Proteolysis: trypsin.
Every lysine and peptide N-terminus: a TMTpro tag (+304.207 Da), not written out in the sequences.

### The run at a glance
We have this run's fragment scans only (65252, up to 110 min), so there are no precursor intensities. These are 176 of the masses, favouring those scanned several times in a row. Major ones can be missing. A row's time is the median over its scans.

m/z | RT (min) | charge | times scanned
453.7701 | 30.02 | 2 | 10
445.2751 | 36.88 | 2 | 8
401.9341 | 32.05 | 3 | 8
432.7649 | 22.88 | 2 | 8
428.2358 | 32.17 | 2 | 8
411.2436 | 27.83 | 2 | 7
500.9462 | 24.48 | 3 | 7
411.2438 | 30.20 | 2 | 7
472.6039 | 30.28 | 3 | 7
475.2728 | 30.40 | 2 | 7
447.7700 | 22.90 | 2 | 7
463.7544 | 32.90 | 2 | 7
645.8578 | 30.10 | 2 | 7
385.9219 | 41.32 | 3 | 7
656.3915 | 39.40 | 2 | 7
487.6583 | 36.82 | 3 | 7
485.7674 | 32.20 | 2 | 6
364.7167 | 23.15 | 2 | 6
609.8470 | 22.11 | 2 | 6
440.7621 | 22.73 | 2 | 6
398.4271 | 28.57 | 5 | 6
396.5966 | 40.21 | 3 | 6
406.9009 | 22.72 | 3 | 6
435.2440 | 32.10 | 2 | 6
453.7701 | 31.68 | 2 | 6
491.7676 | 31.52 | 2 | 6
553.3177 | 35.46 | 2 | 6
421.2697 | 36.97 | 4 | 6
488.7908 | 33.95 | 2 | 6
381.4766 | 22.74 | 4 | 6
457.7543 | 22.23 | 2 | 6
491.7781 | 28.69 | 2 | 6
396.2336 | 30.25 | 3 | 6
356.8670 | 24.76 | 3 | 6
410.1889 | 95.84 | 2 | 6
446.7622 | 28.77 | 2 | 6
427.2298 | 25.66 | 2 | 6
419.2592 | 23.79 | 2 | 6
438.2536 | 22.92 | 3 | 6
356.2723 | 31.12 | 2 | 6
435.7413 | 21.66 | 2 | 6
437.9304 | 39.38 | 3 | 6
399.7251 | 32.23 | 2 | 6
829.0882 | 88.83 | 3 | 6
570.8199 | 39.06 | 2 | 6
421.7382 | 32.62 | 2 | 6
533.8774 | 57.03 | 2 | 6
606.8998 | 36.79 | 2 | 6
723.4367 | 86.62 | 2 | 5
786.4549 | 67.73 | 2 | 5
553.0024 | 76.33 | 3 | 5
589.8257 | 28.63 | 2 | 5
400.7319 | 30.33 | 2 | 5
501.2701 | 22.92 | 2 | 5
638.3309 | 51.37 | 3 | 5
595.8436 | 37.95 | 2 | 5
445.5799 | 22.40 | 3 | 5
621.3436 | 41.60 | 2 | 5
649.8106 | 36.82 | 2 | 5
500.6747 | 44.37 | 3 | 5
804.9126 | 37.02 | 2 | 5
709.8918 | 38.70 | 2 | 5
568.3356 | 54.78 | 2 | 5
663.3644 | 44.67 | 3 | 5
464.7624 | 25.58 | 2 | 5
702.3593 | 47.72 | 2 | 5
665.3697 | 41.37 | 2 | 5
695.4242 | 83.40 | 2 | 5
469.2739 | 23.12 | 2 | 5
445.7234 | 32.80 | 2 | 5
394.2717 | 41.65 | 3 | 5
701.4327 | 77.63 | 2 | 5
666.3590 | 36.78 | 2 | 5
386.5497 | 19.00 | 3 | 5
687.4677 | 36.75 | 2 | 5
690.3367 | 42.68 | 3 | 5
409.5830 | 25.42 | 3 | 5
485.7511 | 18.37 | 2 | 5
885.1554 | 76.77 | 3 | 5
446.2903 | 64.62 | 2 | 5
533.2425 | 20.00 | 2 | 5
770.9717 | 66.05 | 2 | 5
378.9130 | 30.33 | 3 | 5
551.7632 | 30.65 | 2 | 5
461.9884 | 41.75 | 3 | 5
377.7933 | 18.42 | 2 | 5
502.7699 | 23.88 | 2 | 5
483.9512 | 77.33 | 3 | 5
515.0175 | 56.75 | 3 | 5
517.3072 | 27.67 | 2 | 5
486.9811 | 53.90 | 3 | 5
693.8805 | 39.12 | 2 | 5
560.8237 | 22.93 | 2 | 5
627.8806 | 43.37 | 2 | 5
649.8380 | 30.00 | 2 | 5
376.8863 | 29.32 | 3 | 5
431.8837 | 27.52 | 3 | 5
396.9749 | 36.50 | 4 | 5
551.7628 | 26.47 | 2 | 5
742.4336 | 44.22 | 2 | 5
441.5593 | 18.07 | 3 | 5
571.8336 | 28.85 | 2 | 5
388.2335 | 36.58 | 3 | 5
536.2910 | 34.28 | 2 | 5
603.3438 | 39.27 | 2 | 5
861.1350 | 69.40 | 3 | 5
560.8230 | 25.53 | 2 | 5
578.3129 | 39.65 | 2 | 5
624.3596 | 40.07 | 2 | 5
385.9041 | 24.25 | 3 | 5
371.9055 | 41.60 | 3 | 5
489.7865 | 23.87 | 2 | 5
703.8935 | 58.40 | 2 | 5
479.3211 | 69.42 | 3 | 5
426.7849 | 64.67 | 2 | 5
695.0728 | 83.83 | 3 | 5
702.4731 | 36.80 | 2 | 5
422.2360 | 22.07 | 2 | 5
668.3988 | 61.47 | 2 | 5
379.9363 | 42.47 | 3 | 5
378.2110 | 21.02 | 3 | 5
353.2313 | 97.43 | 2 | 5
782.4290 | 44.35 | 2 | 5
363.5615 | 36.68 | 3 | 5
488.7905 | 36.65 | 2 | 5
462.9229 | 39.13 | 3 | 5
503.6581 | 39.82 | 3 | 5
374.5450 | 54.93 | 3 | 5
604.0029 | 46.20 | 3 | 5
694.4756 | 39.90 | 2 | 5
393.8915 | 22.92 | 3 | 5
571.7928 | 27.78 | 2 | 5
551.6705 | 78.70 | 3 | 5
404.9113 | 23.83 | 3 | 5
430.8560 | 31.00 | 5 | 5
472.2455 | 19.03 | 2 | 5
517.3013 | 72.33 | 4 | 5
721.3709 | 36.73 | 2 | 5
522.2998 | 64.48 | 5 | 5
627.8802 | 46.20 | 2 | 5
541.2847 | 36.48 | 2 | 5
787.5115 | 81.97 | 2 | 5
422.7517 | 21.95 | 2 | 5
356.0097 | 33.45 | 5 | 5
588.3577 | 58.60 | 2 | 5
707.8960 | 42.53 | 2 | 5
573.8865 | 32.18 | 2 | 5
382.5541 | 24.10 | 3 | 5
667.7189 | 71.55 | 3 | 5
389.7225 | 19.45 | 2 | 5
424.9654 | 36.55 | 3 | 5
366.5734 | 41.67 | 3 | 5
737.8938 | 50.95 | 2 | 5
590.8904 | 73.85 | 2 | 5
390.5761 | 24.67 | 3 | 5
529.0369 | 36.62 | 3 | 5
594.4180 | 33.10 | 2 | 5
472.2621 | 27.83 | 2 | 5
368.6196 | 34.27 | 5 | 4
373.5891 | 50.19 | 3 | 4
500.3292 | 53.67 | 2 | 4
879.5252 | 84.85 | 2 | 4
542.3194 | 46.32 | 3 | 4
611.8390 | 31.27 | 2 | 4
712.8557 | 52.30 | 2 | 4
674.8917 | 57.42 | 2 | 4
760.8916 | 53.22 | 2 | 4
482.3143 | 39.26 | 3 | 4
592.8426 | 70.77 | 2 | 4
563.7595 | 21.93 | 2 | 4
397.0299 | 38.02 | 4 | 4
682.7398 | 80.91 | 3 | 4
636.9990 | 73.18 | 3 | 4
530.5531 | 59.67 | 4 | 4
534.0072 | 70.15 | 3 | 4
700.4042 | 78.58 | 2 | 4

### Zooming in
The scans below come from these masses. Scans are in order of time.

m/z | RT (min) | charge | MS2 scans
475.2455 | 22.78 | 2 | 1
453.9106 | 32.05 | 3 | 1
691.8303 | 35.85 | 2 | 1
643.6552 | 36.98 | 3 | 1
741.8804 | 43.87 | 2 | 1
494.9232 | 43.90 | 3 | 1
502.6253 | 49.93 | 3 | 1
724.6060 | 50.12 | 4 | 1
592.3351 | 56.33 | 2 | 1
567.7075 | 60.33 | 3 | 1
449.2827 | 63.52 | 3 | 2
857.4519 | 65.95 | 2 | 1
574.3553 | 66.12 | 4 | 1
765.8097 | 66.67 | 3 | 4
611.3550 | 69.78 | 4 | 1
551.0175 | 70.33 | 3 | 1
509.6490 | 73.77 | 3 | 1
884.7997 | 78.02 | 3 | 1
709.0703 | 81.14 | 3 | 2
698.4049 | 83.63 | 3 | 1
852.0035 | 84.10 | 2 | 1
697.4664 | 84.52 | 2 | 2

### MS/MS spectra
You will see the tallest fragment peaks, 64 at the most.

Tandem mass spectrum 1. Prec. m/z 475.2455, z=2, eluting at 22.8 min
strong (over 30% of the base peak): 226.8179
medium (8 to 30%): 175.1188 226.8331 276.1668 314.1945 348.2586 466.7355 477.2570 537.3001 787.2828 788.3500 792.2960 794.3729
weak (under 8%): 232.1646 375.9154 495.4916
Putative peptide: none found

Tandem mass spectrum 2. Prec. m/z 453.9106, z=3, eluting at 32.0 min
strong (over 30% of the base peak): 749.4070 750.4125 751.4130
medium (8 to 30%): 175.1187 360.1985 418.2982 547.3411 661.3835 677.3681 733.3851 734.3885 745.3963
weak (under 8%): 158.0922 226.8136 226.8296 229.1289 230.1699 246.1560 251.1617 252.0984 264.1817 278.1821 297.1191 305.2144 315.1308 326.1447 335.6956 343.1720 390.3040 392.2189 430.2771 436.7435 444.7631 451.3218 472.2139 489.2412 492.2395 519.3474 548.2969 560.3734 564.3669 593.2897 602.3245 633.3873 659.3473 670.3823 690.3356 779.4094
Putative peptide: IHDPTTTN(deam)R [0.75]
Peaks accounted for:
ion	m/z
b1+	418.2982
y1+	175.1187
y1-NH3+	158.0922
intact tag	305.2144
a1+	390.3040
y6+	690.3356
b2++	278.1821
b3++	335.6956
b3+	670.3823
y5+	593.2897
y4+	492.2395

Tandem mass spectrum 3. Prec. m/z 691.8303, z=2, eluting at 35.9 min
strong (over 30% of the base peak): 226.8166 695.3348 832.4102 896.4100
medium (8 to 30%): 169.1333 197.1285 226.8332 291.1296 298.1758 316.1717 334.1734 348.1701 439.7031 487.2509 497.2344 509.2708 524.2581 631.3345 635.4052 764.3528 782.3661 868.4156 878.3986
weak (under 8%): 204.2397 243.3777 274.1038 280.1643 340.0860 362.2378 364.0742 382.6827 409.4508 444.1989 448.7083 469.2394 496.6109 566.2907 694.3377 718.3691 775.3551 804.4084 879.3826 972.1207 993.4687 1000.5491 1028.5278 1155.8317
Putative peptide: GM(ox)GESNPVTGN [0.99]
Peaks accounted for:
ion	m/z
b6+	896.4100
b6-CH4SO+	832.4102
b4+	695.3348
y3+	291.1296
internal-PVT	298.1758
b2+	509.2708
y5+	487.2509
b5+	782.3661
b5-H2O+	764.3528
b4-CH4SO+	631.3345
a6+	868.4156
b6-H2O+	878.3986
b3+	566.2907
b8-CH4SO+	1028.5278
y5-H2O+	469.2394
y3-NH3+	274.1038
internal-PVT-H2O	280.1643
b5-CH4SO+	718.3691
b6-NH3+	879.3826
b7+	993.4687
b1+	362.2378

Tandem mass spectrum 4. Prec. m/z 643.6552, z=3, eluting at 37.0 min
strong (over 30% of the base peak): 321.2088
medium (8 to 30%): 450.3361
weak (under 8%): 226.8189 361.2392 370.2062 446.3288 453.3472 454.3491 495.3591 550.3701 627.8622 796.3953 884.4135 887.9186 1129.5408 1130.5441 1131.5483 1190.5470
Putative peptide: RYDQQQTQWESR [0.60]
Peaks accounted for:
ion	m/z
b3++	370.2062
y9+	1190.5470

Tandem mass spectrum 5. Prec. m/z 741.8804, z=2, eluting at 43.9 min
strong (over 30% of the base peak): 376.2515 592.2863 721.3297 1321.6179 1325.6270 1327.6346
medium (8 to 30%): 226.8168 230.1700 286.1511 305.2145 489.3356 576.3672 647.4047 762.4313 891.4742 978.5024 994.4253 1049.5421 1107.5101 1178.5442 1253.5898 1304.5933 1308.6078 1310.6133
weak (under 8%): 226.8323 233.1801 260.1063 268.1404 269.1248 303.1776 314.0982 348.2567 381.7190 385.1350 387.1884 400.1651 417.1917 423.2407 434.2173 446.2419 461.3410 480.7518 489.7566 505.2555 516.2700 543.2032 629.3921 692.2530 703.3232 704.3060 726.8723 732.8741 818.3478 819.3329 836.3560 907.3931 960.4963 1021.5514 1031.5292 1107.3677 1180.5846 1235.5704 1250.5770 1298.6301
Putative peptide: AISADESAMQR [0.99]
Peaks accounted for:
ion	m/z
y6+	721.3297
b1+	376.2515
y5+	592.2863
b5+	762.4313
y9+	994.4253
y10+	1107.5101
b2+	489.3356
b8+	1049.5421
b6+	891.4742
y2-NH3+	286.1511
b7+	978.5024
b3+	576.3672
b4+	647.4047
intact tag	305.2145
prec-H2O++	732.8741
a1+	348.2567
y8+	907.3931
b9+	1180.5846
y7+	836.3560
b7-H2O+	960.4963
y3-NH3+	417.1917
b8-H2O+	1031.5292
y6-H2O+	703.3232
y4+	505.2555
y3+	434.2173
y2+	303.1776
internal-MQ	260.1063
a2+	461.3410
y7-NH3+	819.3329
y7-H2O+	818.3478
b4-H2O+	629.3921
a8+	1021.5514
y6-NH3+	704.3060
internal-ISAD	387.1884

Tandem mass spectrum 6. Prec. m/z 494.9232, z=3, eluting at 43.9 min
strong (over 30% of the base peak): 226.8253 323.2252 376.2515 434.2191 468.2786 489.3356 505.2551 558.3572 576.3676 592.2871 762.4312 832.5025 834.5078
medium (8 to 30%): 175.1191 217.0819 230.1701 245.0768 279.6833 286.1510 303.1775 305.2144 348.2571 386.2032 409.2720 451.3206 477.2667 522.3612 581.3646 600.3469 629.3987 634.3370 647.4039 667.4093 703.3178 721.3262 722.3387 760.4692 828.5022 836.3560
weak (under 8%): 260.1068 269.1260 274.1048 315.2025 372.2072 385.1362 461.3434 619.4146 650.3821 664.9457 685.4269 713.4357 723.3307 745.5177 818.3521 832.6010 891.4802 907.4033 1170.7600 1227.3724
The same neutral mass as scan 5, at another charge and at about the same time. Recurring here: that scan's b5+, b6+, y2+, y3+, y4+, y5+, y6+ and y7+.
Putative peptide: AISADESAMQR [0.99]
Peaks accounted for:
ion	m/z
b1+	376.2515
y5+	592.2871
b2+	489.3356
b3-H2O+	558.3572
b3+	576.3676
y3+	434.2191
b5+	762.4312
y4+	505.2551
y6+	721.3262
b4+	647.4039
y7+	836.3560
intact tag	305.2144
y1+	175.1191
y2+	303.1775
internal-DE	245.0768
y2-NH3+	286.1510
a1+	348.2571
internal-ES	217.0819
y6-H2O+	703.3178
b4-H2O+	629.3987
internal-SAD	274.1048
a2+	461.3434
internal-MQ	260.1068
b6+	891.4802
y7-H2O+	818.3521

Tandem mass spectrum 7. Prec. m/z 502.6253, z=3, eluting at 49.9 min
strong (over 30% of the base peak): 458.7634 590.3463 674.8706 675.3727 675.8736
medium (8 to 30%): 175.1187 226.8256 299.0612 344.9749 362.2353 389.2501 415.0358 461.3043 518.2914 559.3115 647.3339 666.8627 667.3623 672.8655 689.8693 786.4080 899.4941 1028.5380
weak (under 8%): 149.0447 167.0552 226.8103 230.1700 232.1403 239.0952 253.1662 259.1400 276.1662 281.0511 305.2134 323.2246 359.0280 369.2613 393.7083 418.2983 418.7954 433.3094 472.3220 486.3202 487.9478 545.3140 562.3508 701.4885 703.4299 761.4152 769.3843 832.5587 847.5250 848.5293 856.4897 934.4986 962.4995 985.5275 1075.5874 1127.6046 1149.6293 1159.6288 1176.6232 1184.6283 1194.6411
Putative peptide: GVEIREELTR [0.99]
Peaks accounted for:
ion	m/z
y7++	458.7634
b3+	590.3463
y5+	647.3339
y1+	175.1187
b7++	559.3115
b2+	461.3043
y6-NH3+	786.4080
y3+	389.2501
y4+	518.2914
y8-NH3+	1028.5380
b1+	362.2353
y7-NH3+	899.4941
a3+	562.3508
a2+	433.3094
y2-NH3+	259.1400
y6-NH3++	393.7083
y2+	276.1662
b4+	703.4299
y9-NH3+	1127.6046
intact tag	305.2134

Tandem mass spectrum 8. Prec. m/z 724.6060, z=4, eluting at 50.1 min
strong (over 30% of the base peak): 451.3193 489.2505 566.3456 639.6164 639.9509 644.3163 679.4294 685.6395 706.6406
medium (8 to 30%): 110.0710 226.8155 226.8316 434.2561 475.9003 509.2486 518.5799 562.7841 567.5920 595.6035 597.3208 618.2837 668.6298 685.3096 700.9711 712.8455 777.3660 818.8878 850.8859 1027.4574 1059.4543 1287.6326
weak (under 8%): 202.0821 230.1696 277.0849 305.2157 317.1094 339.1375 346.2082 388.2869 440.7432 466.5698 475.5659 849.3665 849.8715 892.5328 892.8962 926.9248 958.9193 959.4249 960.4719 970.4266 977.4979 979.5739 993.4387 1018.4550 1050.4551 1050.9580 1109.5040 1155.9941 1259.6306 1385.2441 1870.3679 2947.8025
Putative peptide: TREGNDFYHEM(ox)TDSNVIDK [0.99]
Peaks accounted for:
ion	m/z
y2+	566.3456
y3+	679.4294
b8++	644.3163
b13+++ iso1	639.9509
y1+	451.3193
b6++	489.2505
b15+++	706.6406
b13+++	639.6164
b9++	712.8455
b10++	777.3660
b10+++	518.5799
b11+++	567.5920
b14+++	668.6298
b15++	1059.4543
b7++	562.7841
b9+++ iso1	475.9003
b8+	1287.6326
imm H	110.0710
b11++	850.8859
b6+	977.4979
b9+++	475.5659
b15-H2O++ iso1	1050.9580
intact tag	305.2157
y6+	979.5739
b13++ iso1	959.4249
a8+	1259.6306
internal-SN	202.0821
y5+	892.5328
b15-H2O++	1050.4551
b13++	958.9193
b14-H2O++	993.4387
b12-NH3++	892.8962
internal-EM(ox)	277.0849
b6-NH3+	960.4719
internal-DSN	317.1094
b3++	346.2082

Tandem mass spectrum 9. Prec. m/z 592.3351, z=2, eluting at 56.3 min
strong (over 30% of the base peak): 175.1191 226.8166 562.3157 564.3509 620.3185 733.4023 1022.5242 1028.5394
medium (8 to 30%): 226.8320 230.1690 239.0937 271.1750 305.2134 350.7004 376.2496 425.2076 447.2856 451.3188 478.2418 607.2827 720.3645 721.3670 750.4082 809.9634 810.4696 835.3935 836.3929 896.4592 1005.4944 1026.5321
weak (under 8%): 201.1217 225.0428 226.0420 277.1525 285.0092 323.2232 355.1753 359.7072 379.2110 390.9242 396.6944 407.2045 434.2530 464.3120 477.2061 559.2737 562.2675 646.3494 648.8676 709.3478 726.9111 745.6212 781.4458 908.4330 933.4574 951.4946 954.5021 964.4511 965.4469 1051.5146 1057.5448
Putative peptide: EADLYLR [0.85]
Peaks accounted for:
ion	m/z
y4+	564.3509
b3+	620.3185
y1+	175.1191
b4+	733.4023
b5+	896.4592
y6+	750.4082
y2-NH3+	271.1750
intact tag	305.2134
b1+	434.2530
Further peaks fit a co-eluting peptide: AADM(ox)TGADIEAMTR (3+), giving y3+ 407.2045, b2+ 447.2856, y4+ 478.2418, b3+ 562.3157, y5+ 607.2827, b4+ 709.3478, y6+ 720.3645, y7+ 835.3935

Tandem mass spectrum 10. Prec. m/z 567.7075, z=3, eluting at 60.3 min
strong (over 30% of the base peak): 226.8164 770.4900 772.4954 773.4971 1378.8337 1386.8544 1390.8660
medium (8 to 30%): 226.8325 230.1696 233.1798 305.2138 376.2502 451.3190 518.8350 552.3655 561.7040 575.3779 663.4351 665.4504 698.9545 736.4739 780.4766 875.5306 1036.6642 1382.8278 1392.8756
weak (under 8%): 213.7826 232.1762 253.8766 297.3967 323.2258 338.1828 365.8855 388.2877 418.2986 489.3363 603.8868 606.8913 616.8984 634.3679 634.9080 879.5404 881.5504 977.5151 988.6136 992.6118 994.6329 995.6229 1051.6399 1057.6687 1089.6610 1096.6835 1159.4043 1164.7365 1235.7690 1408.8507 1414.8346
Putative peptide: ALKDLTK [0.99]
Peaks accounted for:
ion	m/z
y3+	665.4504
b4++	518.8350
b1+	376.2502
y2+	552.3655
y1+	451.3190
intact tag	305.2138
b5++	575.3779
y4+	780.4766
y6++	663.4351
b4+	1036.6642
prec-H2O+++	561.7040
b2+	489.3363
y5++	606.8913
b6-H2O++	616.8984

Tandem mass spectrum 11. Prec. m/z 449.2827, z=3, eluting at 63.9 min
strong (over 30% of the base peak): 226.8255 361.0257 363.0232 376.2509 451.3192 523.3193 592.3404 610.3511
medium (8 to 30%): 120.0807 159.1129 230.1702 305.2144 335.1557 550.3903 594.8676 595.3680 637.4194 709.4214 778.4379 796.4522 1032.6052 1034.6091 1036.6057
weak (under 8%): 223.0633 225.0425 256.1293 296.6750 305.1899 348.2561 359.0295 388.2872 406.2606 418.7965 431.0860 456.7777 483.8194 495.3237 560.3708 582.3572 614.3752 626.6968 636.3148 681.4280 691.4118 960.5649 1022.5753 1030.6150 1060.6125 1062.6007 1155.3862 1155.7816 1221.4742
Putative peptide: AFSVSVK [0.99]
Peaks accounted for:
ion	m/z
y1+	451.3192
b3+	610.3511
b1+	376.2509
b2+	523.3193
b3-H2O+	592.3404
y3+	637.4194
intact tag	305.2144
b5-H2O+	778.4379
imm F	120.0807
y2+	550.3903
b4+	709.4214
b5+	796.4522
a3+	582.3572
a2+	495.3237
a1+	348.2561
b4-H2O+	691.4118
a4+	681.4280

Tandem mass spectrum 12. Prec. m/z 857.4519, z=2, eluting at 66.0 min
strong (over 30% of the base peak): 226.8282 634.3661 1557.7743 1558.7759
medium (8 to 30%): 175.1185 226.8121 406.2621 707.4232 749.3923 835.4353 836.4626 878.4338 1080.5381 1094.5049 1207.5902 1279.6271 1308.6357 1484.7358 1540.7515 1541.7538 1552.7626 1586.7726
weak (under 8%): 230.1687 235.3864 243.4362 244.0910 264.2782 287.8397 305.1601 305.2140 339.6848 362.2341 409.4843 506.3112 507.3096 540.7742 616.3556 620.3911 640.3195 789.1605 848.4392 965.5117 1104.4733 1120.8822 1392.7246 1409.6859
Putative peptide: TTLSEEDQALFR [0.99]
Peaks accounted for:
ion	m/z
y5+	634.3661
b7+	1080.5381
b1+	406.2621
y11+	1308.6357
b5+	836.4626
y9+	1094.5049
y6+	749.3923
y1+	175.1185
y10+	1207.5902
b9+	1279.6271
y7+	878.4338
b4+	707.4232
b3+	620.3911
prec-H2O++	848.4392
intact tag	305.2140
b6+	965.5117
y2-NH3+	305.1601
internal-DQ	244.0910
b2+	507.3096
b10+	1392.7246
y4+	506.3112

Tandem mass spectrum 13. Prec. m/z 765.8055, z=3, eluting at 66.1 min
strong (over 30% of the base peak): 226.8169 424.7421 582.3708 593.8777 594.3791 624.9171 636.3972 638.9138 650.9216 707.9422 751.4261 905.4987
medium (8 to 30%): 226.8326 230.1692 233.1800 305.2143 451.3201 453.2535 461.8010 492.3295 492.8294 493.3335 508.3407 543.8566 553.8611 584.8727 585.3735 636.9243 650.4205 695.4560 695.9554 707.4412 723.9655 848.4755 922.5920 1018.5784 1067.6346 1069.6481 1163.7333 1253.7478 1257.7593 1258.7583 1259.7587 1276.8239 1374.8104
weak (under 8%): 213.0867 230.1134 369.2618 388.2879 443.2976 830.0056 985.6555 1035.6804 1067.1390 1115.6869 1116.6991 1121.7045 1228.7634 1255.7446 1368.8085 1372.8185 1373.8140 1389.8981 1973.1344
Putative peptide: KGQLAGLIGPN(deam)GAGK at M+1 [0.90]
Peaks accounted for:
ion	m/z
b7++	638.9138
b6++	582.3708
y4+	636.3972
y7+	905.4987
y5+	751.4261
y6++	424.7421
b8++ iso1	695.9554
b8++	695.4560
b5++	553.8611
y2+	508.3407
y6+	848.4755
b3++	461.8010
b9++	723.9655
y1+	451.3201
y8+	1018.5784
b6+	1163.7333
y7++	453.2535
b7+	1276.8239
intact tag	305.2143
y12+ iso2	1374.8104
b3+	922.5920
internal-PN(deam)	213.0867
y12+ iso1	1373.8140
b1++	369.2618
y12+	1372.8185
b8+	1389.8981
b4+	1035.6804
b11++	830.0056

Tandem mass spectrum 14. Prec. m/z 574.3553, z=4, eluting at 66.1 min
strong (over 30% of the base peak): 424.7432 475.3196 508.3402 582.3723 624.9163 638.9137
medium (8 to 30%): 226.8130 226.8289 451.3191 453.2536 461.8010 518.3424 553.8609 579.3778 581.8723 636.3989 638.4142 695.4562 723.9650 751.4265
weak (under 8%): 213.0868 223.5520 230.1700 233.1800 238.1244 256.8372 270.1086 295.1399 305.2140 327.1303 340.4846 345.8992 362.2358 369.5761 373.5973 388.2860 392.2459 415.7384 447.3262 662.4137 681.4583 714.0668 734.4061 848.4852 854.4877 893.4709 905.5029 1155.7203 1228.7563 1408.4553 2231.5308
Putative peptide: KGQLAGLIGPN(deam)GAGK [0.99]
Peaks accounted for:
ion	m/z
b6++	582.3723
b7++	638.9137
y6++	424.7432
y2+	508.3402
y5+	751.4265
b3++	461.8010
b5++	553.8609
b8++	695.4562
y4+	636.3989
y1+	451.3191
y3+	579.3778
b4++	518.3424
b9++	723.9650
y7++	453.2536
internal-GPN(deam)	270.1086
intact tag	305.2140
y7+	905.5029
y6+	848.4852
internal-PN(deam)	213.0868
internal-GPN(deam)G	327.1303
y5-NH3+	734.4061

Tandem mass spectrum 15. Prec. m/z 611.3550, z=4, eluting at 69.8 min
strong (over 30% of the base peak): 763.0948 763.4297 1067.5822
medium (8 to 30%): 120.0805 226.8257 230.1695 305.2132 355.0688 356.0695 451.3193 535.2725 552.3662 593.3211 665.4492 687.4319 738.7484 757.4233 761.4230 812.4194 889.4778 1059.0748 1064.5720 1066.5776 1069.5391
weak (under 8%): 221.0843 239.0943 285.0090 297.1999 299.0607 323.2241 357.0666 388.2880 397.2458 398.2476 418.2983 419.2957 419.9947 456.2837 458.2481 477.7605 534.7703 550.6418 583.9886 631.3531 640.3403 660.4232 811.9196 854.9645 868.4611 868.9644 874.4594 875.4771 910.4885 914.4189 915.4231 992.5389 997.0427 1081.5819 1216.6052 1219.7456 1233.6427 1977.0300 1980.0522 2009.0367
Putative peptide: RGMTGFDFKEITK [0.99]
Peaks accounted for:
ion	m/z
b7++	535.2725
y2+	552.3662
y1+	451.3193
b10+++	593.3211
b7+	1069.5391
y3+	665.4492
intact tag	305.2132
y6++	687.4319
b10++	889.4778
imm F	120.0805
b8+	1216.6052
b6++	477.7605

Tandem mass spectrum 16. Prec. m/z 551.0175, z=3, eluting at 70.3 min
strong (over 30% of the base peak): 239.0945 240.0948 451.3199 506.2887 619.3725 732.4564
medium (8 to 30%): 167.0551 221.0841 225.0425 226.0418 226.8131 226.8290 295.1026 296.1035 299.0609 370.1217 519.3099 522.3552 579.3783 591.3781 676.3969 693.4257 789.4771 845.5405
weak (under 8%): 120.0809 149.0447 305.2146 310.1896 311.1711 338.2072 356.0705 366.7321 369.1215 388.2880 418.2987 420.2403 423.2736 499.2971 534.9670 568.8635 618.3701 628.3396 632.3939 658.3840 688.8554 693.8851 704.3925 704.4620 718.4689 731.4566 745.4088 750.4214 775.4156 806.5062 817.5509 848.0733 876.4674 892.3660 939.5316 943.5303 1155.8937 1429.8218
Putative peptide: SNILIINGAK [0.99]
Peaks accounted for:
ion	m/z
b3+	619.3725
b4+	732.4564
y1+	451.3199
b2+	506.2887
b5+	845.5405
y3+	579.3783
y4+	693.4257
a3+	591.3781
y2+	522.3552
y4-NH3+	676.3969
y5-NH3+	789.4771
intact tag	305.2146
y5+	806.5062
a4+	704.4620
a5+	817.5509

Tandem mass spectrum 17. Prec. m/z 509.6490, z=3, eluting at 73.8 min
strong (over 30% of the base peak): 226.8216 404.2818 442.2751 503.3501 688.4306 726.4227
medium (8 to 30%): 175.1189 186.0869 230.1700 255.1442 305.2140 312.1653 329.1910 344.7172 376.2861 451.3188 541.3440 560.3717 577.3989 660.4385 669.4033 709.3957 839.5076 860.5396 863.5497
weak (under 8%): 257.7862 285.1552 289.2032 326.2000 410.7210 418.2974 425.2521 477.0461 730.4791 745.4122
Putative peptide: VVGQLGQVLGPR [0.99]
Peaks accounted for:
ion	m/z
b4+	688.4306
y7+	726.4227
b1+	404.2818
b2+	503.3501
y4+	442.2751
y3+	329.1910
b3+	560.3717
y5+	541.3440
y6+	669.4033
y8+	839.5076
y3-NH3+	312.1653
internal-GQ	186.0869
y1+	175.1189
a1+	376.2861
a4+	660.4385
y7-NH3+	709.3957
intact tag	305.2140
y2-NH3+	255.1442
internal-VGQ	285.1552
y4-NH3+	425.2521

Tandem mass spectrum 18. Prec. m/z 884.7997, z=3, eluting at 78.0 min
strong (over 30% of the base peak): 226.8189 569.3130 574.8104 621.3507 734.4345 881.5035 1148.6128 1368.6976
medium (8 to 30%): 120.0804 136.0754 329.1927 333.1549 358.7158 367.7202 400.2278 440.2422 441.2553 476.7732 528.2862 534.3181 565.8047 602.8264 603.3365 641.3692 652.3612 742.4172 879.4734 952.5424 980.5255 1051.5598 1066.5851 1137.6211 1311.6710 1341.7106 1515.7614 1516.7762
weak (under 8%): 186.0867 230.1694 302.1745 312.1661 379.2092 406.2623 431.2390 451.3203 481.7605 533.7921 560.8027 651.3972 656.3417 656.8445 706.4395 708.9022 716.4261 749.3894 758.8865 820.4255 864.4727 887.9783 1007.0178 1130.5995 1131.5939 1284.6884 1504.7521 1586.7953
Putative peptide: TQSLFANAFGYPATHTIQAPGR [0.99]
Peaks accounted for:
ion	m/z
y11+	1148.6128
b4+	734.4345
b5+	881.5035
y11++	574.8104
b3+	621.3507
y13+	1368.6976
b6+	952.5424
imm F	120.0804
y8+	879.4734
y7+	742.4172
y3+	329.1927
b8+	1137.6211
b7+	1066.5851
y10+	1051.5598
y8++	440.2422
y9+	980.5255
y4+	400.2278
y11-H2O++	565.8047
y14+ iso1	1516.7762
y5+	528.2862
y6+	641.3692
b3-H2O+	603.3365
b10+	1341.7106
y12+	1311.6710
y14+	1515.7614
internal-FAN	333.1549
imm Y	136.0754
b2+	534.3181
b1+	406.2623
y3-NH3+	312.1661
b4-H2O+	716.4261
a4+	706.4395
internal-AN	186.0867
y9-H2O++	481.7605
y8-H2O++	431.2390
y15+	1586.7953
y14-H2O++	749.3894
b9+	1284.6884
y11-NH3+	1131.5939
y11-H2O+	1130.5995
y12++	656.3417
b5-NH3+	864.4727

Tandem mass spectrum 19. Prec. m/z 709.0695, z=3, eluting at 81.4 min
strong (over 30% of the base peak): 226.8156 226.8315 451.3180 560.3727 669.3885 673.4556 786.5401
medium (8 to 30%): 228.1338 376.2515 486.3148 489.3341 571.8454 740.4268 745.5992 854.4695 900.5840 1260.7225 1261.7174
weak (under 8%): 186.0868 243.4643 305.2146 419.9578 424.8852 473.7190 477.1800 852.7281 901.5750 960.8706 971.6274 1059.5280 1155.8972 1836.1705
Putative peptide: ALALLNANGENAW(diox)K [0.90]
Peaks accounted for:
ion	m/z
b4+	673.4556
b3+	560.3727
y1+	451.3180
b5+	786.5401
y2+	669.3885
b1+	376.2515
y4+	854.4695
b2+	489.3341
y3+	740.4268
b6+	900.5840
internal-LN	228.1338
intact tag	305.2146
internal-NA	186.0868
b7+	971.6274

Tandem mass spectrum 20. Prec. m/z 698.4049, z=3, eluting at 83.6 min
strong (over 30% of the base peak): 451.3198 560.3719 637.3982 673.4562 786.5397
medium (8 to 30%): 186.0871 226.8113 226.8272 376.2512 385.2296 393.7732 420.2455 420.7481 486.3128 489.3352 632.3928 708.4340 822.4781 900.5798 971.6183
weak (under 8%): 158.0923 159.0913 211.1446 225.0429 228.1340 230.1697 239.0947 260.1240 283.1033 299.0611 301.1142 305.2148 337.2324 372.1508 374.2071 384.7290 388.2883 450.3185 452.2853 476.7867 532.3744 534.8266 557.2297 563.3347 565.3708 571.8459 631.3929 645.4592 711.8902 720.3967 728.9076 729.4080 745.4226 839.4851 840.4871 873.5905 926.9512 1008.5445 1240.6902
Against scan 19, the neutral mass is about 31.99 Da lighter. The peaks in common include that scan's b1+, b2+, b3+, b4+, b5+, b6+, b7+ and y1+. Shifted by that mass: scan 19's y2+ to 637.3982, y3+ to 708.4340, y4+ to 822.4781.
Putative peptide: ALALLNANGENAWK [0.99]
Peaks accounted for:
ion	m/z
b4+	673.4562
b3+	560.3719
y1+	451.3198
y2+	637.3982
b5+	786.5397
b2+	489.3352
y3+	708.4340
y4+	822.4781
b6+	900.5798
b1+	376.2512
b7+	971.6183
internal-NA	186.0871
internal-LN	228.1340
intact tag	305.2148
y6+	1008.5445
a4+	645.4592
internal-NA-CO	158.0923
imm W	159.0913
internal-NGE	301.1142
internal-ANGE	372.1508
internal-NGE-H2O	283.1033
a3+	532.3744

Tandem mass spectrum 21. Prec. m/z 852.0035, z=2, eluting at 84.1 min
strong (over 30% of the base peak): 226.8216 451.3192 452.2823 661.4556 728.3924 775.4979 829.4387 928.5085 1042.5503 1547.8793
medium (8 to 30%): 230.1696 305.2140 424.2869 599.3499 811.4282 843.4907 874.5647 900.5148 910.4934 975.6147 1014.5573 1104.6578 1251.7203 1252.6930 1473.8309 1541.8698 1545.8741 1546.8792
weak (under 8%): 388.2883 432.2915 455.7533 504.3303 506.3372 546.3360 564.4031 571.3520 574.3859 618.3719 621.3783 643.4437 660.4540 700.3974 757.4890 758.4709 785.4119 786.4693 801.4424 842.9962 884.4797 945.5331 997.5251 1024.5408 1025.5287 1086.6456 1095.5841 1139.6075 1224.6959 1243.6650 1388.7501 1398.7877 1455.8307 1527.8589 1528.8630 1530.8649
Putative peptide: FFETVNPLK [0.99]
Peaks accounted for:
ion	m/z
y3+	661.4556
b6+	1042.5503
y1+	451.3192
y4+	775.4979
b4+	829.4387
b1+	452.2823
b3+	728.3924
b5+	928.5085
b2+	599.3499
intact tag	305.2140
a1+	424.2869
y6+	975.6147
prec-NH3++	843.4907
y8+	1251.7203
b4-H2O+	811.4282
b5-H2O+	910.4934
b8+	1252.6930
y5+	874.5647
a5+	900.5148
a6+	1014.5573
y7+	1104.6578
prec-H2O++	842.9962
y2+	564.4031
a3+	700.3974
b7+	1139.6075
a4+	801.4424
a2+	571.3520
y4-NH3+	758.4709
y3-H2O+	643.4437
a8+	1224.6959
b6-H2O+	1024.5408
b6-NH3+	1025.5287
y7-H2O+	1086.6456
y4-H2O+	757.4890

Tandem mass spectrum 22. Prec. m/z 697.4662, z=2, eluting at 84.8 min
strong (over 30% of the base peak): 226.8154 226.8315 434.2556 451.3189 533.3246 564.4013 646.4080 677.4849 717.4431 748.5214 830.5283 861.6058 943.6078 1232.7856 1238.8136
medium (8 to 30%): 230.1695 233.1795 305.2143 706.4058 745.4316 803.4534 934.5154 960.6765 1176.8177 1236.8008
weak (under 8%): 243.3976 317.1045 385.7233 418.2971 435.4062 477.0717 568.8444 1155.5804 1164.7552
Putative peptide: EVLALLK [0.95]
Peaks accounted for:
ion	m/z
y1+	451.3189
b5+	830.5283
b3+	646.4080
b4+	717.4431
b1+	434.2556
y3+	677.4849
y4+	748.5214
y2+	564.4013
b2+	533.3246
b6+	943.6078
y5+	861.6058
y6+	960.6765
intact tag	305.2143

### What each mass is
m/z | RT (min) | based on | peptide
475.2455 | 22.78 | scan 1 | unassigned
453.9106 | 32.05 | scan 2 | IHDPTTTN(deam)R (uncertain)
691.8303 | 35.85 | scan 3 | GM(ox)GESNPVTGN
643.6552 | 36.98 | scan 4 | RYDQQQTQWESR (uncertain)
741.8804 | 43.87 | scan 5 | AISADESAMQR
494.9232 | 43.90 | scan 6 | AISADESAMQR
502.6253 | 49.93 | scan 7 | GVEIREELTR
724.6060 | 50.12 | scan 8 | TREGNDFYHEM(ox)TDSNVIDK
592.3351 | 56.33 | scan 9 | EADLYLR
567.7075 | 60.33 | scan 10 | ALKDLTK
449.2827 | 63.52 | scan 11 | AFSVSVK
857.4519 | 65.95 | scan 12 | TTLSEEDQALFR
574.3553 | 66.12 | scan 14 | KGQLAGLIGPN(deam)GAGK
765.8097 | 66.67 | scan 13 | KGQLAGLIGPN(deam)GAGK at M+1
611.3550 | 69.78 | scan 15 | RGMTGFDFKEITK
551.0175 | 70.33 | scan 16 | SNILIINGAK
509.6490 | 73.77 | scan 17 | VVGQLGQVLGPR
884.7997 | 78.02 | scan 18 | TQSLFANAFGYPATHTIQAPGR
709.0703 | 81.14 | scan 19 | ALALLNANGENAW(diox)K
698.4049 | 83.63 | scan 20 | ALALLNANGENAWK
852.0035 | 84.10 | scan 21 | FFETVNPLK
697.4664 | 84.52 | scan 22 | EVLALLK